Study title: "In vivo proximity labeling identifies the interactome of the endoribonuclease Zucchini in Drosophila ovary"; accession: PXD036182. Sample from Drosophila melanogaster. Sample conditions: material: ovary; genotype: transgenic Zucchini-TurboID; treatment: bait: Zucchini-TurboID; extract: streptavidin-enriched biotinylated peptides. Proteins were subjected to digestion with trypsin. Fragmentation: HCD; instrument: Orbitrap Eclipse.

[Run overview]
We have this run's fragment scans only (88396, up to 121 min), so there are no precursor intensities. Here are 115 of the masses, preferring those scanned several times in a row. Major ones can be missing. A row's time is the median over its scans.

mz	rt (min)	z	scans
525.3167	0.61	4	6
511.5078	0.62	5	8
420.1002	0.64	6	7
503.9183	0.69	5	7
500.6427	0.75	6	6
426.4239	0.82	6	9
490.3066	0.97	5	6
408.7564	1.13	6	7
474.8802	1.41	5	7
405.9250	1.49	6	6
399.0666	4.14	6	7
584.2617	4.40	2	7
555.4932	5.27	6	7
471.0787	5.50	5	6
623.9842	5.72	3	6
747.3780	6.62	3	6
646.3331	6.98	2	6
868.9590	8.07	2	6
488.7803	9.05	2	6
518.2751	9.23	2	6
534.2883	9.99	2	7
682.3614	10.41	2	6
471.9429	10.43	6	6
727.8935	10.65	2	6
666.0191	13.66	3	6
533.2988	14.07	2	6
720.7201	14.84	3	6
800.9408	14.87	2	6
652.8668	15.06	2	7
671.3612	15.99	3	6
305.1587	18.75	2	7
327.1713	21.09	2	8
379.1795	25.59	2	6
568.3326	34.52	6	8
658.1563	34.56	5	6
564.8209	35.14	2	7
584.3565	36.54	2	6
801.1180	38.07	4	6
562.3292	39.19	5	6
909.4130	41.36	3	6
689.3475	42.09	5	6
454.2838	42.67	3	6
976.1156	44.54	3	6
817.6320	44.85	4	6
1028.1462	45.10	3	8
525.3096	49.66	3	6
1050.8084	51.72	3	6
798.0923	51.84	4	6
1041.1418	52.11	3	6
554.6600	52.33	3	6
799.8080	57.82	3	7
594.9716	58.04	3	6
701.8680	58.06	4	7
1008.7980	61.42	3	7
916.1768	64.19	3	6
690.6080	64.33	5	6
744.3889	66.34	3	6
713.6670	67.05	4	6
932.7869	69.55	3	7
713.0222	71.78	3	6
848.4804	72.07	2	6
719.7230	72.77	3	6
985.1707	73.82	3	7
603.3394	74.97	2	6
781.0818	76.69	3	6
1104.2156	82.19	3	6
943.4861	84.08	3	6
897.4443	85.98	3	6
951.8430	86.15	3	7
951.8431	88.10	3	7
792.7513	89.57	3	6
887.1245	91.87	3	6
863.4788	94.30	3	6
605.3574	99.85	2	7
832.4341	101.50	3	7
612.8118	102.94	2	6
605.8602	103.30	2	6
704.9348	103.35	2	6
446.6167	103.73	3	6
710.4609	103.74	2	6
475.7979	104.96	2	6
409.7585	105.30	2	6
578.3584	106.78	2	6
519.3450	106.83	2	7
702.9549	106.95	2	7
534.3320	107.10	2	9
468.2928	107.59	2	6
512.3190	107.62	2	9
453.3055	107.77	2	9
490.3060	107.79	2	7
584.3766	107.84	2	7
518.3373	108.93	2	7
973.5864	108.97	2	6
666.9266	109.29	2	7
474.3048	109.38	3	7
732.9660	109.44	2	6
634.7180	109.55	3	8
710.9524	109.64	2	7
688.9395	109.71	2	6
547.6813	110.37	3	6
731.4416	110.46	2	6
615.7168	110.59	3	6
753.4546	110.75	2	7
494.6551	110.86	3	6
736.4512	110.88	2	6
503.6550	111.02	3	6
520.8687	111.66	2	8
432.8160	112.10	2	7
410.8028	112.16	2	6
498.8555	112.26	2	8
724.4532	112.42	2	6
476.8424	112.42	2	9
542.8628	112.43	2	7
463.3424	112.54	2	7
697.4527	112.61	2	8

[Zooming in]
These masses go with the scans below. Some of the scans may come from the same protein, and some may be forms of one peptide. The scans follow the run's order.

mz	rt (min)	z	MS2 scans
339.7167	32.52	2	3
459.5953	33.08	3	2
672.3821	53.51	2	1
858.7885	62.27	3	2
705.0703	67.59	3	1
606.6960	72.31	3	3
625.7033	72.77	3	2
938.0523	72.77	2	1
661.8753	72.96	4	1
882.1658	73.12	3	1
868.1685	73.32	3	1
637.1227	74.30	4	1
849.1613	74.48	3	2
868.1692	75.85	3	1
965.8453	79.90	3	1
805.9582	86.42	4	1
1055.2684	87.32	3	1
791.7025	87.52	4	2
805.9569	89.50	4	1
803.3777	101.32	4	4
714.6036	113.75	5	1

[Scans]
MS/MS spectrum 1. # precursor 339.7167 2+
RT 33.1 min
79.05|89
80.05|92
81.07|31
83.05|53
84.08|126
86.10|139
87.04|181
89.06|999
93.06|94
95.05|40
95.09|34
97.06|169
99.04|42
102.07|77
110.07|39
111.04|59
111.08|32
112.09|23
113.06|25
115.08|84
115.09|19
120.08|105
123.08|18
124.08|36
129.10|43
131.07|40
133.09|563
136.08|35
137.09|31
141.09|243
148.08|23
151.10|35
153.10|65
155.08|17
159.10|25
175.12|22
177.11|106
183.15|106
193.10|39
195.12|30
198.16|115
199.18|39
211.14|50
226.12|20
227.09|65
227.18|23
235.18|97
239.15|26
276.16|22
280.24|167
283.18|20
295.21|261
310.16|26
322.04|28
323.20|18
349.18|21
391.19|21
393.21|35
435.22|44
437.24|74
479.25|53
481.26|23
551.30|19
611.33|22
Assignment: none found

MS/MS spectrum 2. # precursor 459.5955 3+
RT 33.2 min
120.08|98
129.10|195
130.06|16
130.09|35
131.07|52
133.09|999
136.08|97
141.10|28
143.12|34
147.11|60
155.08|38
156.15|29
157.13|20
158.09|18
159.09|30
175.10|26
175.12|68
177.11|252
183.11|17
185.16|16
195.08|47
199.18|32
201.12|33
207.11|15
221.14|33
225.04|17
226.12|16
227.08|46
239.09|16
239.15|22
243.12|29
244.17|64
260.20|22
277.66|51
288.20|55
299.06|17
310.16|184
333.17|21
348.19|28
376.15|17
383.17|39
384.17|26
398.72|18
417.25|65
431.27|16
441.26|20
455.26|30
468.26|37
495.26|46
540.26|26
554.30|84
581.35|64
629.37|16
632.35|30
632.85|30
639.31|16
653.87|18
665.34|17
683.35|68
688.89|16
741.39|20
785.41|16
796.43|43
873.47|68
Assignment: LK(bio)LLEHELR
Confidence: good, 90%
Protein: ATPase family AAA domain-containing protein 3A homolog (bor, Q9VEX6)
Peaks accounted for: {"554.30": "y4", "175.12": "y1", "683.35": "y5", "417.25": "y3", "581.35": "b3", "288.20": "y2", "277.66": "y4++", "796.43": "y6", "468.26": "b2", "632.85": "y8++ isotope", "455.26": "y7++", "632.35": "y8++", "333.17": "y5-H2O++", "398.72": "y6++", "158.09": "y1-NH3", "665.34": "y5-H2O", "688.89": "prec++"}

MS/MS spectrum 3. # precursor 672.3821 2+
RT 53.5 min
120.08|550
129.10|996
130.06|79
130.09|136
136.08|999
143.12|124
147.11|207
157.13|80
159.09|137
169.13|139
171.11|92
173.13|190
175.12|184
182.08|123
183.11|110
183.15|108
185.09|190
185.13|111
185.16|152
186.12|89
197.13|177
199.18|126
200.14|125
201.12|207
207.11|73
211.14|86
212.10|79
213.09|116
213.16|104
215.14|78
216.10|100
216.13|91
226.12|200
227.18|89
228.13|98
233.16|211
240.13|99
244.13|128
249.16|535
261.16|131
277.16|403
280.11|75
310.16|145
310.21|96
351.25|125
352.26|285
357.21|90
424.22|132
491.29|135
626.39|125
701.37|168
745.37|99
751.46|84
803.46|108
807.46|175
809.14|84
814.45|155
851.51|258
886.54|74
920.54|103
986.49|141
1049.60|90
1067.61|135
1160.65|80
Assignment: YLFLTSKPVIY
Confidence: fair, 80%
Protein: Obg-like ATPase 1 (CG1354, Q8SWU7), if the peptide is right
Peaks accounted for: {"136.08": "imm. Y", "120.08": "imm. F", "249.16": "a2", "277.16": "b2", "807.46": "y7", "491.29": "y4", "1067.61": "y9", "424.22": "b3", "182.08": "y1", "920.54": "y8", "310.21": "internal PVI", "1049.60": "b9"}

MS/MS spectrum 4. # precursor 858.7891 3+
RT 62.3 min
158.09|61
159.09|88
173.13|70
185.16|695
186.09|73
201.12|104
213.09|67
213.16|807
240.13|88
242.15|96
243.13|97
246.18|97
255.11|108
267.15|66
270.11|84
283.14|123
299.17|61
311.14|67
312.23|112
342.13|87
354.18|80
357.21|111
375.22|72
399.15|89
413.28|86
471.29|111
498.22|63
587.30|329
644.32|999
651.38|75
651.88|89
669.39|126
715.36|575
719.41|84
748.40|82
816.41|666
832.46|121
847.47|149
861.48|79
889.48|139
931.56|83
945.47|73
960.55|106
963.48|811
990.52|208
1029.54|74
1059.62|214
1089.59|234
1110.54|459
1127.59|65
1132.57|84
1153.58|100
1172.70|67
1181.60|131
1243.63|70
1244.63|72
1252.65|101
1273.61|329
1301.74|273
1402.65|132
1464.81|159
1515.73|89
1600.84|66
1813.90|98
Assignment: IVVTGYKGLQLEYFFTAGPDEVK
Confidence: firm, 99%
Protein: Obg-like ATPase 1 (CG1354, Q8SWU7)
Peaks accounted for: {"644.32": "y6", "963.48": "y9", "213.16": "b2", "185.16": "a2", "816.41": "y8", "715.36": "y7", "1110.54": "y10", "1273.61": "y11", "587.30": "y5", "1301.74": "b12", "1059.62": "b10", "1464.81": "b13", "1402.65": "y12", "1181.60": "y21++", "283.14": "internal YF-CO", "312.23": "b3", "357.21": "y3-H2O", "201.12": "internal VT", "1813.90": "y16", "243.13": "internal LE", "246.18": "y2", "242.15": "internal LQ", "1515.73": "y13", "651.88": "b12++ isotope", "399.15": "internal GPDE", "342.13": "internal PDE", "413.28": "b4", "270.11": "internal GPD", "931.56": "b9", "651.38": "b12++", "945.47": "y9-H2O", "375.22": "y3", "173.13": "internal VT-CO", "1172.70": "b11", "311.14": "internal YF", "213.09": "internal PD", "299.17": "internal GLQ"}

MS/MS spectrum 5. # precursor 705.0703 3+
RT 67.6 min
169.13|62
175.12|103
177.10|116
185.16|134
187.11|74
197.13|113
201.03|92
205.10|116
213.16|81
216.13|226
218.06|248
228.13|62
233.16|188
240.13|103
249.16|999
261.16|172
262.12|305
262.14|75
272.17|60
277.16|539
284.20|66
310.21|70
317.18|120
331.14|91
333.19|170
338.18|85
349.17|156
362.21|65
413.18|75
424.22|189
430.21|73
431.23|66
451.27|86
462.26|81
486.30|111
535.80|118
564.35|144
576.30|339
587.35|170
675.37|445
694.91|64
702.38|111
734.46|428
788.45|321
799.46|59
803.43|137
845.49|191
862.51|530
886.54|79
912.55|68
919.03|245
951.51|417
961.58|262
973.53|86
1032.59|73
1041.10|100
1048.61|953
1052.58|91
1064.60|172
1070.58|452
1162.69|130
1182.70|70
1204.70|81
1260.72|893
Assignment: YLFLTSKPVIYLVNLSDK
Confidence: firm, 99%
Protein: Obg-like ATPase 1 (CG1354, Q8SWU7)
Peaks accounted for: {"249.16": "a2", "1260.72": "y11", "277.16": "b2", "675.37": "y6", "951.51": "y8", "576.30": "y5", "788.45": "y7", "919.03": "y16++", "216.13": "internal SK", "845.49": "y15++", "424.22": "b3", "233.16": "internal LF-CO", "261.16": "internal LF", "1064.60": "y9", "349.17": "y3", "185.16": "internal VI-CO", "1162.69": "b10", "317.18": "internal TSK", "197.13": "internal PV", "213.16": "internal VI", "462.26": "y4", "262.14": "y2", "310.21": "internal PVI", "362.21": "internal FLT", "694.91": "y12++", "169.13": "internal PV-CO", "228.13": "internal NL"}
Probably mixed in: GFGVSVQGIIIYR/2 at m/z 704.90, with y1 175.12, b2 205.10, b3 262.12, y2 338.18, y3 451.27, y4 564.35, y6 734.46, y7 862.51, y8 961.58, y9 1048.61, y11 1204.70

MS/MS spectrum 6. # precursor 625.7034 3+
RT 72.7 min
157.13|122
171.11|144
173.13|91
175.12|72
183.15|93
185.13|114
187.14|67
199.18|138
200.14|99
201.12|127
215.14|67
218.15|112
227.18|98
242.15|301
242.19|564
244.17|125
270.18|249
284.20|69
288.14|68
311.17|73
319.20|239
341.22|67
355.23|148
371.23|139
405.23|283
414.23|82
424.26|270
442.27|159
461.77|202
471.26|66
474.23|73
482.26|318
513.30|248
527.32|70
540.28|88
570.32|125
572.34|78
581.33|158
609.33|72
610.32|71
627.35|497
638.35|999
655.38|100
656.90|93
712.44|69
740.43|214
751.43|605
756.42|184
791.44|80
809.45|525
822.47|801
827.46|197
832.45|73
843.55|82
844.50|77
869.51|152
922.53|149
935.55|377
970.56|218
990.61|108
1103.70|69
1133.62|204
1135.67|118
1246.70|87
Assignment: (cam)-VLTAAGGLSLLALGVYTAK
Confidence: fair, 75%
Protein: ATPase family AAA domain-containing protein 3A homolog (bor, Q9VEX6), if the peptide is right
Peaks accounted for: {"638.35": "y6", "822.47": "y8", "751.43": "y7", "242.19": "a2", "809.45": "b9-H2O", "627.35": "b7", "935.55": "y9", "482.26": "y4", "242.15": "internal ALG", "424.26": "b4-H2O", "270.18": "b2", "513.30": "b5", "319.20": "y3", "740.43": "b8", "827.46": "b9", "442.27": "b4", "581.33": "y5", "922.53": "b10-H2O", "355.23": "internal LALG", "171.11": "internal GL", "371.23": "b3", "199.18": "internal LL-CO", "201.12": "y2-NH3", "570.32": "b6", "157.13": "internal LA-CO", "1135.67": "y11", "185.13": "internal LA", "218.15": "y2", "200.14": "y2-H2O", "227.18": "internal LL", "609.33": "b7-H2O", "712.44": "a8", "215.14": "internal LT", "187.14": "internal LT-CO", "341.22": "internal ALGV"}

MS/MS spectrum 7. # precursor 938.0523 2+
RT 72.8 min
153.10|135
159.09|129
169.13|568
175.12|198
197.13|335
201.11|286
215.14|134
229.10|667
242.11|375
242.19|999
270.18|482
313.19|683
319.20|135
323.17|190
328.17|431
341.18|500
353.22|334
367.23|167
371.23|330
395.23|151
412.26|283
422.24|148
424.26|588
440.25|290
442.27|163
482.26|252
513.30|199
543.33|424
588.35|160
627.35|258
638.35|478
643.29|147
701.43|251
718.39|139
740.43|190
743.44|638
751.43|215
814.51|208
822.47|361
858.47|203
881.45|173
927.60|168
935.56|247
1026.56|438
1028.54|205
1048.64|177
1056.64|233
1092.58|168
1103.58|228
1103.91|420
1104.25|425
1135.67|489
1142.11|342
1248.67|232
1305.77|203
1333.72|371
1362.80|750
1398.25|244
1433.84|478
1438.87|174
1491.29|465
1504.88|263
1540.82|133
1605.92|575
Assignment: (cam)-VLTAAGGLSLLALGVYTAK
Confidence: fair, 65%
Protein: ATPase family AAA domain-containing protein 3A homolog (bor, Q9VEX6), if the peptide is right
Peaks accounted for: {"242.19": "a2", "1362.80": "y14", "424.26": "b4-H2O", "1605.92": "y17", "1135.67": "y11", "270.18": "b2", "638.35": "y6", "1433.84": "y15", "822.47": "y8", "353.22": "b3-H2O", "371.23": "b3", "1504.88": "y16", "627.35": "b7", "482.26": "y4", "935.56": "y9", "751.43": "y7", "1305.77": "y13", "513.30": "b5", "740.43": "b8", "1048.64": "y10", "442.27": "b4", "319.20": "y3"}

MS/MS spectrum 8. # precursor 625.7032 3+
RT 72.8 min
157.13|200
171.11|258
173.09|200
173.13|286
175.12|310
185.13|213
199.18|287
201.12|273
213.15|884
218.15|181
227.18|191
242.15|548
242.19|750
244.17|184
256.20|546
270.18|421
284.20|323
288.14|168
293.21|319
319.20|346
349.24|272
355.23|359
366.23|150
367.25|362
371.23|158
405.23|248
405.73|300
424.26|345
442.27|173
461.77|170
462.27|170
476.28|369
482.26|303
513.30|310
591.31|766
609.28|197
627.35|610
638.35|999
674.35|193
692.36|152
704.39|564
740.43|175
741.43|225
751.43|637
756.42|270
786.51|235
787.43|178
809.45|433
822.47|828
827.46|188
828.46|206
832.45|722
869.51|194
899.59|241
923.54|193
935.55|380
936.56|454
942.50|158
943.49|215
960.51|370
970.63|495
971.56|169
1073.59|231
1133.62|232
Assignment: (cam)-VLTAAGGLSLLALGVYTAK
Confidence: fair, 70%
Protein: ATPase family AAA domain-containing protein 3A homolog (bor, Q9VEX6), if the peptide is right
Peaks accounted for: {"638.35": "y6", "822.47": "y8", "242.19": "a2", "751.43": "y7", "627.35": "b7", "242.15": "internal ALG", "809.45": "b9-H2O", "270.18": "b2", "935.55": "y9", "355.23": "internal LALG", "319.20": "y3", "424.26": "b4-H2O", "513.30": "b5", "482.26": "y4", "201.12": "y2-NH3", "827.46": "b9", "218.15": "y2", "740.43": "b8", "442.27": "b4", "371.23": "b3"}

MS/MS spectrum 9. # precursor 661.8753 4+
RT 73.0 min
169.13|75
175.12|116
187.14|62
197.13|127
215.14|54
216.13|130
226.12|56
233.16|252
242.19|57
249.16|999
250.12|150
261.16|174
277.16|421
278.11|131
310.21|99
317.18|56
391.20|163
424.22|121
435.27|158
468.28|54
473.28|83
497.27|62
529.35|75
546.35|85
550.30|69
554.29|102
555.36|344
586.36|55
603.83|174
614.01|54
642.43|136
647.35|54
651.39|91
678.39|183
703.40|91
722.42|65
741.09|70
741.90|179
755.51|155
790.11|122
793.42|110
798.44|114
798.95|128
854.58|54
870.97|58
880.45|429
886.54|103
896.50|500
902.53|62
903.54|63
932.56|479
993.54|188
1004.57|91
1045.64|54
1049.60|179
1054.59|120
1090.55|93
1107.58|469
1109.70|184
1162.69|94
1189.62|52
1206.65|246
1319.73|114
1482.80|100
Against scan 5, this peptide measures about 531.28 Da heavier. The peaks in common include scan 5's b2, b3 and b10. Shifted by that mass: that scan's y2 to 793.42 (y6 here), y3 to 880.45 (y7 here), y4 to 993.54 (y8 here), y5 to 1107.58 (y9 here), y6 to 1206.65 (y10 here).
Assignment: YLFLTSKPVIYLVNLSDKDFIR
Confidence: firm, 99%
Protein: Obg-like ATPase 1 (CG1354, Q8SWU7)
Peaks accounted for: {"249.16": "a2", "896.50": "y15++", "1107.58": "y9", "880.45": "y7", "277.16": "b2", "233.16": "internal LF-CO", "1206.65": "y10", "993.54": "y8", "678.39": "y5", "741.90": "y12++", "1049.60": "b9", "261.16": "internal LF", "603.83": "y10++", "391.20": "internal KDF", "435.27": "y3", "216.13": "internal SK", "798.95": "y13++ isotope", "197.13": "internal PV", "790.11": "y20+++", "424.22": "b3", "1054.59": "y18++", "175.12": "y1", "798.44": "y13++", "1319.73": "y11", "793.42": "y6", "554.29": "y9++", "1482.80": "y12", "310.21": "internal PVI", "1162.69": "b10", "1090.55": "y9-NH3", "703.40": "y18+++", "473.28": "internal PVIY", "169.13": "internal PV-CO", "741.09": "y19+++", "550.30": "y4", "187.14": "internal LT-CO", "497.27": "y8++", "317.18": "internal TSK", "586.36": "internal PVIYL", "215.14": "internal LT", "1189.62": "y10-NH3"}

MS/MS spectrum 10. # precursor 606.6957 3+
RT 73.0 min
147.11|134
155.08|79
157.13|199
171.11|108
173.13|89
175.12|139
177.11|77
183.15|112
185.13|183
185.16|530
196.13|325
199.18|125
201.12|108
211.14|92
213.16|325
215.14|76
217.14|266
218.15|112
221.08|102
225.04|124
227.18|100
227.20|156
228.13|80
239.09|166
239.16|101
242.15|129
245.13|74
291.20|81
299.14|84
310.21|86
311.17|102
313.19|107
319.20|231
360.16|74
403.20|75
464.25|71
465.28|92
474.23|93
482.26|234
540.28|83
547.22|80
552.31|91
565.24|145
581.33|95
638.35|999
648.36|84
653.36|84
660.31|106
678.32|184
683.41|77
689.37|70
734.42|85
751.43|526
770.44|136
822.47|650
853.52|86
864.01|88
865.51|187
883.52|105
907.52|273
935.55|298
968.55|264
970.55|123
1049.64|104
Assignment: VLTAAGGLSLLALGVYTAK
Confidence: firm, 99%
Protein: ATPase family AAA domain-containing protein 3A homolog (bor, Q9VEX6)
Peaks accounted for: {"638.35": "y6", "822.47": "y8", "185.16": "a2", "751.43": "y7", "213.16": "b2", "935.55": "y9", "482.26": "y4", "319.20": "y3", "157.13": "internal LA-CO", "865.51": "b10-H2O", "185.13": "internal LA", "770.44": "b9", "147.11": "y1", "242.15": "internal ALG", "199.18": "internal LL-CO", "218.15": "y2", "201.12": "y2-NH3", "171.11": "internal GL", "883.52": "b10", "1049.64": "b12-H2O", "227.18": "internal LL", "581.33": "y5", "552.31": "b7-H2O", "228.13": "internal GGL", "683.41": "b8", "215.14": "internal LT", "464.25": "y4-H2O"}

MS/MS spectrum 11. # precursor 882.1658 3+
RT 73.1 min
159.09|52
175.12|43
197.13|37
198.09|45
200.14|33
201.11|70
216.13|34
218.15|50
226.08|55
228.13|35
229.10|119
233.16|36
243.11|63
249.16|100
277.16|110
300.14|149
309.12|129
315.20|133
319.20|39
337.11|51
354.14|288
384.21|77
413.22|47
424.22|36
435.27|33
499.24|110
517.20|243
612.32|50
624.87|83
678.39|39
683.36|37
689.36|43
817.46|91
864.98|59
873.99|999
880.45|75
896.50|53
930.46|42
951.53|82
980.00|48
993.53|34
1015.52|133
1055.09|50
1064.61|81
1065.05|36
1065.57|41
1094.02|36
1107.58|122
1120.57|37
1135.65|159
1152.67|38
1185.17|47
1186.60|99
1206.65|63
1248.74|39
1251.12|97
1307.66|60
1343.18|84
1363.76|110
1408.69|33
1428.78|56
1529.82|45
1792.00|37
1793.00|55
Same neutral mass as scan 9, at another charge and at about the same time. Shared peaks include scan 9's y1, y3, y5, y7, y8, y9, y10 and y15++.
Assignment: YLFLTSKPVIYLVNLSDKDFIR
Confidence: good, 90%
Protein: Obg-like ATPase 1 (CG1354, Q8SWU7)
Peaks accounted for: {"1107.58": "y9", "277.16": "b2", "249.16": "a2", "880.45": "y7", "1206.65": "y10", "1793.00": "y15 isotope", "896.50": "y15++", "175.12": "y1", "678.39": "y5", "1792.00": "y15", "424.22": "b3", "993.53": "y8", "435.27": "y3"}

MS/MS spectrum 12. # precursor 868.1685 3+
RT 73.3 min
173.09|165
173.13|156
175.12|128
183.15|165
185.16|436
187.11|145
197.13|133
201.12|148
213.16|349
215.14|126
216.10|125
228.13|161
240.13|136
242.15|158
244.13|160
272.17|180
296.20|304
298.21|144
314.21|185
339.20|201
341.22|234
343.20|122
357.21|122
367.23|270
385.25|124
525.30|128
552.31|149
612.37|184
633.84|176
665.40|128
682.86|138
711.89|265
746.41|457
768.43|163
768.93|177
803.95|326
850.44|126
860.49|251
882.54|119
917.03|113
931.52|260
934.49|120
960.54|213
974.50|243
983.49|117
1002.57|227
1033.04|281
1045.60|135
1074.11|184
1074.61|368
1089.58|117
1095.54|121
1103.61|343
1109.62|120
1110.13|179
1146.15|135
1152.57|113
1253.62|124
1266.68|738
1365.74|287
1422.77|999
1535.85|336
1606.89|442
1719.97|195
Compared with scan 10, the neutral mass is about 784.42 Da heavier. Shared peaks include scan 10's b2. Moved by the same mass: scan 10's y1 to 931.52 (y9 here), y2 to 1002.57 (y10 here), y3 to 1103.61 (y11 here), y4 to 1266.68 (y12 here), y5 to 1365.74 (y13 here).
Assignment: VLTAAGGLSLLALGVYTAK(cam)GATGVVSR
Confidence: fair, 75%
Protein: ATPase family AAA domain-containing protein 3A homolog (bor, Q9VEX6), if the peptide is right
Peaks accounted for: {"1422.77": "y14", "1266.68": "y12", "746.41": "y8", "1606.89": "y16", "185.16": "a2", "1074.61": "y22++ isotope", "213.16": "b2", "1103.61": "y11", "1535.85": "y15", "803.95": "y16++", "296.20": "b3-H2O", "1365.74": "y13", "367.23": "b4-H2O", "711.89": "y14++", "931.52": "y9", "860.49": "y17++", "341.22": "internal ALGV", "1002.57": "y10", "960.54": "y19++", "1719.97": "y17", "314.21": "b3", "1074.11": "y22++", "1110.13": "y23++ isotope", "768.93": "y15++ isotope", "633.84": "y12++", "173.09": "internal TA", "768.43": "y15++", "228.13": "internal GGL", "244.13": "internal TAA", "242.15": "internal ALG", "173.13": "internal LS-CO", "552.31": "y11++", "201.12": "internal LS", "187.11": "internal VS", "298.21": "internal LLA", "1045.60": "y21++", "197.13": "internal LT-H2O", "175.12": "y1", "665.40": "b8-H2O", "215.14": "internal LT", "385.25": "b4", "343.20": "internal GVVS", "357.21": "internal LTAA", "1109.62": "y23++", "917.03": "y18++"}

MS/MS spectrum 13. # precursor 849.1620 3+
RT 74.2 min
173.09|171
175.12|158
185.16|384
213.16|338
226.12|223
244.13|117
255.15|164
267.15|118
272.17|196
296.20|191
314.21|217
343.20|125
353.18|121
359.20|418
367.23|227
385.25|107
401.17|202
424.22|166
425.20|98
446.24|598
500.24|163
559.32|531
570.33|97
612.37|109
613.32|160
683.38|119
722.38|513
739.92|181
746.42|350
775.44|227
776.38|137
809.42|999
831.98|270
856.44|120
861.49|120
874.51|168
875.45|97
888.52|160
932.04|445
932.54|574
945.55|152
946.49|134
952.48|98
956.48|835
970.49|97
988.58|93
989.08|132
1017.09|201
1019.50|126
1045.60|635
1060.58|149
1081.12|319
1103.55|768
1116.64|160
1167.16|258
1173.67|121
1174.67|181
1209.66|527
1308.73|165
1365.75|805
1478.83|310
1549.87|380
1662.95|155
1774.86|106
Compared with scan 10, the neutral mass is about 727.40 Da heavier. The peaks in common include that scan's b2. Moved by the same mass: that scan's y1 to 874.51 (y9 here), y2 to 945.55 (y10 here), y4 to 1209.66 (y12 here), y5 to 1308.73 (y13 here), y6 to 1365.75 (y14 here).
Assignment: VLTAAGGLSLLALGVYTAKGATGVVSR
Confidence: firm, 99%
Protein: ATPase family AAA domain-containing protein 3A homolog (bor, Q9VEX6)
Peaks accounted for: {"1365.75": "y14", "1045.60": "y22++", "932.54": "y19++ isotope", "1209.66": "y12", "932.04": "y19++", "185.16": "a2", "1549.87": "y16", "746.42": "y8", "213.16": "b2", "1081.12": "y23++", "1478.83": "y15", "831.98": "y17++", "1167.16": "y25++", "367.23": "b4-H2O", "775.44": "y16++", "314.21": "b3", "1017.09": "y21++", "296.20": "b3-H2O", "739.92": "y15++", "874.51": "y9", "1308.73": "y13", "888.52": "y18++", "1116.64": "y24++", "175.12": "y1", "1662.95": "y17", "945.55": "y10", "989.08": "y20++ isotope", "343.20": "internal GVVS", "683.38": "y14++", "385.25": "b4", "570.33": "b7", "988.58": "y20++"}
Probably mixed in: ATAPTSDVLYVALTSKPDGTSTLFFSYLSSPR/4 at m/z 848.94, with b2 173.09, b3 244.13, y2 272.17, y3 359.20, y4 446.24, y5 559.32, y6 722.38, y7 809.42, b9 856.44, y8 956.48, b10 1019.50, y9 1103.55, y16 1774.86

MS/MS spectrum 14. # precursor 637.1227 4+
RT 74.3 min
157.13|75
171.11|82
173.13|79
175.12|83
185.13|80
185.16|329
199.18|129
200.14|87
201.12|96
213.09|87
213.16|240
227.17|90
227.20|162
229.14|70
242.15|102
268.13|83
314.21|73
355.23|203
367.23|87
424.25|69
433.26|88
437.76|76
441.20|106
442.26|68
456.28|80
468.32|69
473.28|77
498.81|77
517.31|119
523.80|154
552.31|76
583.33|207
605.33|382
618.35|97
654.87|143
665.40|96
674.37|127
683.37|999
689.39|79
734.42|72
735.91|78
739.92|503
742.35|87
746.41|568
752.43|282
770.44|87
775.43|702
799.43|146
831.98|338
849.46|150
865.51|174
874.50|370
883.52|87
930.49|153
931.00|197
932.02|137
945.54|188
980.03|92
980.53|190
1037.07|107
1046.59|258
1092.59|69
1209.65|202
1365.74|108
The same neutral mass as scan 13, at another charge and at about the same time. Recurring here: scan 13's y9, y10, y12, y14, y14++, y15++, y16++ and y17++.
Assignment: VLTAAGGLSLLALGVYTAKGATGVVSR
Confidence: firm, 99%
Protein: ATPase family AAA domain-containing protein 3A homolog (bor, Q9VEX6)
Peaks accounted for: {"683.37": "y14++", "775.43": "y16++", "746.41": "y8", "739.92": "y15++", "605.33": "y12++", "874.50": "y9", "831.98": "y17++", "185.16": "a2", "752.43": "b9-H2O", "1046.59": "y11", "213.16": "b2", "355.23": "internal LALG", "1209.65": "y12", "945.54": "y10", "865.51": "b10-H2O", "523.80": "y11++", "654.87": "y13++", "199.18": "internal LL-CO", "674.37": "y14-H2O++", "517.31": "y5", "1365.74": "y14", "242.15": "internal ALG", "618.35": "y6", "665.40": "b8-H2O", "201.12": "internal LS", "227.17": "internal LL", "883.52": "b10", "367.23": "b4-H2O", "770.44": "b9", "200.14": "internal AK", "175.12": "y1", "171.11": "internal GL", "185.13": "internal LA", "456.28": "b5", "173.13": "internal LS-CO", "689.39": "y7", "473.28": "y10++", "437.76": "y9++", "552.31": "b7-H2O", "157.13": "internal LA-CO", "314.21": "b3"}

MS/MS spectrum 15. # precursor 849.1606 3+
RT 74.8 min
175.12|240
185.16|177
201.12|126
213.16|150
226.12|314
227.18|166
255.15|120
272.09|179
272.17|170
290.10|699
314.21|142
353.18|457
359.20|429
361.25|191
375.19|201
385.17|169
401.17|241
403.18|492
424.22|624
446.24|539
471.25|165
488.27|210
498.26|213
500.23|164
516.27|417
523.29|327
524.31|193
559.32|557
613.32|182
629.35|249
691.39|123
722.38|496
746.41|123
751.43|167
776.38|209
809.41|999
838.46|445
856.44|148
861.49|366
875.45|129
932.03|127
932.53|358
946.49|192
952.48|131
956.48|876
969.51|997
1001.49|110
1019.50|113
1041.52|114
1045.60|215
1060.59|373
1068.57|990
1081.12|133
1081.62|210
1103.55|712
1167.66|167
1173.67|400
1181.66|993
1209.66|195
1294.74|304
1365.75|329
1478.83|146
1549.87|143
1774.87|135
The same neutral mass as scan 14, at another charge and at about the same time. Shared peaks include that scan's b2, b3, y1, y8, y12 and y14.
Assignment: VLTAAGGLSLLALGVYTAKGATGVVSR
Confidence: good, 90%
Protein: ATPase family AAA domain-containing protein 3A homolog (bor, Q9VEX6)
Peaks accounted for: {"1365.75": "y14", "175.12": "y1", "1045.60": "y22++", "1081.62": "y23++ isotope", "1209.66": "y12", "185.16": "a2", "213.16": "b2", "1478.83": "y15", "1549.87": "y16", "314.21": "b3", "1081.12": "y23++", "932.03": "y19++", "746.41": "y8"}
Probably mixed in: SSDLLLVMSNLYTLK/2 at m/z 848.96, with b3 290.10, y3 361.25, b4 403.18, b5 516.27, y4 524.31, b6 629.35, y6 751.43, y7 838.46, b9 946.49, y8 969.51, y9 1068.57, y10 1181.66, y11 1294.74

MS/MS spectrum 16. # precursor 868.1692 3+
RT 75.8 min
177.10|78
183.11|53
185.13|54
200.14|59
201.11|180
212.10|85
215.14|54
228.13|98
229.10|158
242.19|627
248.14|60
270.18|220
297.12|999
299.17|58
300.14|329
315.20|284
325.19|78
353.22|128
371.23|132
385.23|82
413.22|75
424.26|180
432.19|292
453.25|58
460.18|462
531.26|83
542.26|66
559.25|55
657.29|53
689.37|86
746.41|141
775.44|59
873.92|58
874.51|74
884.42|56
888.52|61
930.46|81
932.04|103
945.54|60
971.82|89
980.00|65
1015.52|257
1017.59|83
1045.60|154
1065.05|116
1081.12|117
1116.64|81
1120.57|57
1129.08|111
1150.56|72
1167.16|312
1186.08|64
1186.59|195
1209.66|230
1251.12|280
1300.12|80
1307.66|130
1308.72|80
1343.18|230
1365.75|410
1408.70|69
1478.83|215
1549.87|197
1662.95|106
Against scan 13, this peptide measures about 57.02 Da heavier. Recurring here: that scan's y16++, y17, y18++, y19++, y22++, y23++, y24++ and y25++. Moved by the same mass: scan 13's b2 to 270.18, b3 to 371.23.
Assignment: (cam)-VLTAAGGLSLLALGVYTAKGATGVVSR
Confidence: fair, 65%
Protein: ATPase family AAA domain-containing protein 3A homolog (bor, Q9VEX6), if the peptide is right
Peaks accounted for: {"242.19": "a2", "1365.75": "y14", "1167.16": "y25++", "1209.66": "y12", "270.18": "b2", "1478.83": "y15", "1549.87": "y16", "424.26": "b4-H2O", "1045.60": "y22++", "746.41": "y8", "371.23": "b3", "353.22": "b3-H2O", "1081.12": "y23++", "1662.95": "y17", "932.04": "y19++", "228.13": "internal GGL", "1116.64": "y24++", "1308.72": "y13", "874.51": "y9", "888.52": "y18++", "945.54": "y10", "775.44": "y16++", "299.17": "internal AGGL"}

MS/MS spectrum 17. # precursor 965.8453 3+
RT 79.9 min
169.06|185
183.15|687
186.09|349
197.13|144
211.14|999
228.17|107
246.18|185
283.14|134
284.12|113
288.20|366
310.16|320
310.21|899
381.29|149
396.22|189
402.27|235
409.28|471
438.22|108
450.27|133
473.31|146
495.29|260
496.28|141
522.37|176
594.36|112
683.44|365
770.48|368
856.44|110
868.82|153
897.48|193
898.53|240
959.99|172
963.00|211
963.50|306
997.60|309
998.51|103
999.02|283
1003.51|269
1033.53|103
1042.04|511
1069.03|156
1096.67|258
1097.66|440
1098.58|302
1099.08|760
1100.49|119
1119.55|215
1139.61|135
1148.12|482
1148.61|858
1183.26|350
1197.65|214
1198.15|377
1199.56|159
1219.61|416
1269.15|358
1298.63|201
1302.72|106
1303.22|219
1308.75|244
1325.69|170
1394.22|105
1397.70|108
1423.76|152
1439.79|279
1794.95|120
Assignment: ANPITGPAAGAPSAKPAPNAPQAIIMEPSR
Confidence: speculative, 35%
Protein: ATP-dependent RNA helicase Ddx1 (Ddx1, Q9VNV3), if the peptide is right
Peaks accounted for: {"186.09": "b2", "396.22": "b4", "169.06": "b2-NH3", "283.14": "b3"}

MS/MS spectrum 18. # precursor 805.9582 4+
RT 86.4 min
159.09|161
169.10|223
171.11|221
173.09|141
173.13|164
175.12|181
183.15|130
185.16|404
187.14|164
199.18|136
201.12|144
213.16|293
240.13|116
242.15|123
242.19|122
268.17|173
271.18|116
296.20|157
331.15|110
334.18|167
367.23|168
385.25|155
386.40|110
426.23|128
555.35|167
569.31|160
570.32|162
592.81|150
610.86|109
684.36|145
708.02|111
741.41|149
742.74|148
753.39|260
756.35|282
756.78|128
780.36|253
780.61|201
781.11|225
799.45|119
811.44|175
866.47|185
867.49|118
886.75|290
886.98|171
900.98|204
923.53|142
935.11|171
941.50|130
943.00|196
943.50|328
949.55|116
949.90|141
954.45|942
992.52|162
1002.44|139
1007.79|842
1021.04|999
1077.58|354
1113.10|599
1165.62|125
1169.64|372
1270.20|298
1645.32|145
Assignment: VLTAAGGLSLLALGVYTAK(cam)GATGVVSRYVEAR
Confidence: speculative, 30%
Protein: ATPase family AAA domain-containing protein 3A homolog (bor, Q9VEX6), if the peptide is right
Peaks accounted for: {"1021.04": "y19++", "1113.10": "y21++", "185.16": "a2", "1169.64": "y22++", "1077.58": "y20++", "943.50": "y17++ isotope", "213.16": "b2", "943.00": "y17++", "175.12": "y1", "367.23": "b4-H2O", "570.32": "b7", "992.52": "y18++", "296.20": "b3-H2O", "385.25": "b4", "242.15": "internal ALG", "949.55": "b29+++"}

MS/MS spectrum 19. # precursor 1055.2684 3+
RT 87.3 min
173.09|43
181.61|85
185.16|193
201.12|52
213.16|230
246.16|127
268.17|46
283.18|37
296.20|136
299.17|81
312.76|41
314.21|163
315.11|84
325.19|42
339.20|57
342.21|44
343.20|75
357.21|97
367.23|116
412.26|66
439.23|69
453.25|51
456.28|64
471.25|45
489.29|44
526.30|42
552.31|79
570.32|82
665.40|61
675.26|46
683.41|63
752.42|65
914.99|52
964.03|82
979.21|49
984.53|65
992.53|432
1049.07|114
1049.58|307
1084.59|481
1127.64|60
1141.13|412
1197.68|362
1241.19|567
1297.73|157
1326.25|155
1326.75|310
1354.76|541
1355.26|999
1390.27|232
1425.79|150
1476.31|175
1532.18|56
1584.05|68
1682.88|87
Relative to scan 13, the neutral mass is about 618.32 Da heavier. The peaks in common include that scan's b2, b3 and b7. Moved by the same mass, divided by the ion's charge: scan 13's y14++ to 992.53 (y19++ here), y15++ to 1049.07 (y20++ here), y16++ to 1084.59 (y21++ here), y17++ to 1141.13 (y22++ here), y18++ to 1197.68 (y23++ here).
Assignment: VLTAAGGLSLLALGVYTAKGATGVVSRYVEAR
Confidence: good, 90%
Protein: ATPase family AAA domain-containing protein 3A homolog (bor, Q9VEX6)
Peaks accounted for: {"1355.26": "y27++ isotope", "1241.19": "y24++", "1354.76": "y27++", "1084.59": "y21++", "992.53": "y19++", "1141.13": "y22++", "1197.68": "y23++", "1326.75": "y26++ isotope", "1049.58": "prec-NH3+++", "1390.27": "y28++", "213.16": "b2", "185.16": "a2", "1476.31": "y30++", "314.21": "b3", "1297.73": "y25++", "1326.25": "y26++", "1425.79": "y29++", "296.20": "b3-H2O", "246.16": "y2", "367.23": "b4-H2O", "1049.07": "y20++", "357.21": "internal LTAA", "570.32": "b7", "964.03": "y18++", "299.17": "internal AGGL", "552.31": "b7-H2O", "343.20": "internal GVVS", "752.42": "b9-H2O", "456.28": "b5", "683.41": "b8", "665.40": "b8-H2O", "201.12": "internal LS", "173.09": "internal TA"}

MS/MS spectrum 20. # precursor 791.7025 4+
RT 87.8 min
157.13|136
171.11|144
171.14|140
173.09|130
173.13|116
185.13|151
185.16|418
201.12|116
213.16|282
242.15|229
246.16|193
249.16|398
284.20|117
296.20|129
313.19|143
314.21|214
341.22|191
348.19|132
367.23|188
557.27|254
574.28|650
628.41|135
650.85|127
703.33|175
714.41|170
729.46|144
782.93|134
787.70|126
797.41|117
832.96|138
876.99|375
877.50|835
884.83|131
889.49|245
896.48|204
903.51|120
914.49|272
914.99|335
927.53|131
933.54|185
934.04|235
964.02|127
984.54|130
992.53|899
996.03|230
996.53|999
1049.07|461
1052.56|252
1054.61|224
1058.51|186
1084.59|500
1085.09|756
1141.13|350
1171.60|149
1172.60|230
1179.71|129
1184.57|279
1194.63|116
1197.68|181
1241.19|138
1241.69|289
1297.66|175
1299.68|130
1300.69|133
Same neutral mass as scan 19, at another charge. Recurring here: scan 19's y2, y18++, y19++, y20++, y21++, y22++, y23++ and y24++.
Assignment: VLTAAGGLSLLALGVYTAKGATGVVSRYVEAR
Confidence: good, 90%
Protein: ATPase family AAA domain-containing protein 3A homolog (bor, Q9VEX6)
Peaks accounted for: {"992.53": "y19++", "1085.09": "y21++ isotope", "1084.59": "y21++", "1049.07": "y20++", "185.16": "a2", "1141.13": "y22++", "914.99": "y17++ isotope", "1241.69": "y24++ isotope", "213.16": "b2", "914.49": "y17++", "242.15": "internal ALG", "314.21": "b3", "246.16": "y2", "341.22": "internal ALGV", "367.23": "b4-H2O", "1197.68": "y23++", "832.96": "y16++", "1241.19": "y24++", "296.20": "b3-H2O", "964.02": "y18++", "903.51": "y27+++"}
Probably mixed in: ALQLDQQC(cam)VGALIGLAVLKLNQLEPESNK/4 at m/z 791.43, with b2 185.13, b3 313.19, y3 348.19, y5 574.28, y6 703.33, b7 797.41, y9 1058.51, y10 1171.60, b11 1184.57, b12 1297.66, y11 1299.68

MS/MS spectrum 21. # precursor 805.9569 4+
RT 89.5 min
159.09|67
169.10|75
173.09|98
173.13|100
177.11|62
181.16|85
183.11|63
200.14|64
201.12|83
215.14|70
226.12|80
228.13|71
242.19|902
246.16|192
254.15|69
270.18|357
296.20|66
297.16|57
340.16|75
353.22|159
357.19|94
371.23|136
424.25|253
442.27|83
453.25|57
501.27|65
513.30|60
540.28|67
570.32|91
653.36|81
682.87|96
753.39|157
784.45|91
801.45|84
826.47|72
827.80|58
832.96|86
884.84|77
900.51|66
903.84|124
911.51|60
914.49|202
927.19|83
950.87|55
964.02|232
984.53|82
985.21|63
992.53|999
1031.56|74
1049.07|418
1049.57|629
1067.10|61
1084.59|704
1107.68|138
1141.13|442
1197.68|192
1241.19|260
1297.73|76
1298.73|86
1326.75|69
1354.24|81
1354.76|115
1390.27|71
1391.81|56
Relative to scan 19, the neutral mass is about 57.02 Da heavier. Recurring here: scan 19's y20++, y21++, y22++, y23++, y24++, y25++, y27++ and y28++. Shifted by that mass: scan 19's b2 to 270.18, b3 to 371.23, b5 to 513.30.
Assignment: (cam)-VLTAAGGLSLLALGVYTAKGATGVVSRYVEAR
Confidence: fair, 70%
Protein: ATPase family AAA domain-containing protein 3A homolog (bor, Q9VEX6), if the peptide is right
Peaks accounted for: {"992.53": "y19++", "242.19": "a2", "1084.59": "y21++", "1049.57": "y20++ isotope", "1141.13": "y22++", "1049.07": "y20++", "270.18": "b2", "1241.19": "y24++", "424.25": "b4-H2O", "964.02": "y18++", "914.49": "y17++", "1197.68": "y23++", "246.16": "y2", "353.22": "b3-H2O", "371.23": "b3", "1354.76": "y27++", "173.13": "internal LS-CO", "173.09": "internal TA", "682.87": "y13++", "357.19": "y3-H2O", "570.32": "b6", "832.96": "y16++", "801.45": "prec-H2O++++", "201.12": "internal LS", "442.27": "b4", "927.19": "y28+++", "1297.73": "y25++", "228.13": "internal GGL", "1390.27": "y28++", "215.14": "internal LT", "200.14": "internal AK", "183.11": "internal LS-H2O", "513.30": "b5", "827.80": "y24+++", "950.87": "y29+++"}

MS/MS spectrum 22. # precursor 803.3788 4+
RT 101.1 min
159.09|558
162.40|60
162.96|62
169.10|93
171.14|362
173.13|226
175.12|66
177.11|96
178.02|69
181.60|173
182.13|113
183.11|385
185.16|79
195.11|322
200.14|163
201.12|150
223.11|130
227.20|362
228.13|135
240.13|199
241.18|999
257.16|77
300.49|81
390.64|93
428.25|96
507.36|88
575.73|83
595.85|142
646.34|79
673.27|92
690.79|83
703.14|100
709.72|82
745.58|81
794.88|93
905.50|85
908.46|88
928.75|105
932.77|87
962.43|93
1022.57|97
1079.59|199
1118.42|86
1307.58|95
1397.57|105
Assignment: no peptide assigned

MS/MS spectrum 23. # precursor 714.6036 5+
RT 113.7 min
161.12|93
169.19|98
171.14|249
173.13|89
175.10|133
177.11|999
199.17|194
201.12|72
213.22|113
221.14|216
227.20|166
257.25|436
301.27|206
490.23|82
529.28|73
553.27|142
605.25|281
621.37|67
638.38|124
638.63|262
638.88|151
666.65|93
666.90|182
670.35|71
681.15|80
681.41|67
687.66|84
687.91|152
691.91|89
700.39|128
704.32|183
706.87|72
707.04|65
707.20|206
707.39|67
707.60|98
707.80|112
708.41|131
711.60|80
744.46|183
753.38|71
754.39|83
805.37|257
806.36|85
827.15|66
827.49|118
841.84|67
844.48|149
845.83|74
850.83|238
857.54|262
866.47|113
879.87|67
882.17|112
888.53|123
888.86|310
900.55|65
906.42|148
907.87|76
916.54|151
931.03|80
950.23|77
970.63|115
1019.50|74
Assignment: none found

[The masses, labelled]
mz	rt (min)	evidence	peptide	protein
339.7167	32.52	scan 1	unlabelled	-
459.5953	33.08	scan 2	LK(bio)LLEHELR	bor
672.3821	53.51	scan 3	YLFLTSKPVIY (uncertain)	CG1354, if the peptide is right
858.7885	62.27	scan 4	IVVTGYKGLQLEYFFTAGPDEVK	CG1354
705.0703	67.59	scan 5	YLFLTSKPVIYLVNLSDK	CG1354
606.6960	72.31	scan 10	VLTAAGGLSLLALGVYTAK	bor
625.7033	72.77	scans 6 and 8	(cam)-VLTAAGGLSLLALGVYTAK (uncertain)	bor, if the peptide is right
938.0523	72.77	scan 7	(cam)-VLTAAGGLSLLALGVYTAK (uncertain)	bor, if the peptide is right
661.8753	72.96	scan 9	YLFLTSKPVIYLVNLSDKDFIR	CG1354
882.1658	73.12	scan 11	YLFLTSKPVIYLVNLSDKDFIR	CG1354
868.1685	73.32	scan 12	VLTAAGGLSLLALGVYTAK(cam)GATGVVSR (uncertain)	bor, if the peptide is right
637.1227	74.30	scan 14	VLTAAGGLSLLALGVYTAKGATGVVSR	bor
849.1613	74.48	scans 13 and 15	VLTAAGGLSLLALGVYTAKGATGVVSR	bor
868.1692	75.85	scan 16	(cam)-VLTAAGGLSLLALGVYTAKGATGVVSR (uncertain)	bor, if the peptide is right
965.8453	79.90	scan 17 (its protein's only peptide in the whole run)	ANPITGPAAGAPSAKPAPNAPQAIIMEPSR (only a guess)	Ddx1, if the peptide is right (rests on one peptide)
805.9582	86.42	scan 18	VLTAAGGLSLLALGVYTAK(cam)GATGVVSRYVEAR (only a guess)	bor, if the peptide is right
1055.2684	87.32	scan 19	VLTAAGGLSLLALGVYTAKGATGVVSRYVEAR	bor
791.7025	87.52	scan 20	VLTAAGGLSLLALGVYTAKGATGVVSRYVEAR	bor
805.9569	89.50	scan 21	(cam)-VLTAAGGLSLLALGVYTAKGATGVVSRYVEAR (uncertain)	bor, if the peptide is right
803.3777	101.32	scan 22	unlabelled	-
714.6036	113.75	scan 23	unlabelled	-

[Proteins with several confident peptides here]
- Scans 2, 10, 13, 14, 15, 19 and 20: 4 peptides of ATPase family AAA domain-containing protein 3A homolog (bor, Q9VEX6). These scans cover residues 192-200 and 253-284 of its 604 residues. Scans 6, 7, 8, 12, 16, 18 and 21 may belong here too.
- Scans 4, 5, 9 and 11: 3 peptides of Obg-like ATPase 1 (CG1354, Q8SWU7). These scans cover residues 215-236 and 293-315 of its 397 residues. Scan 3 may belong here too.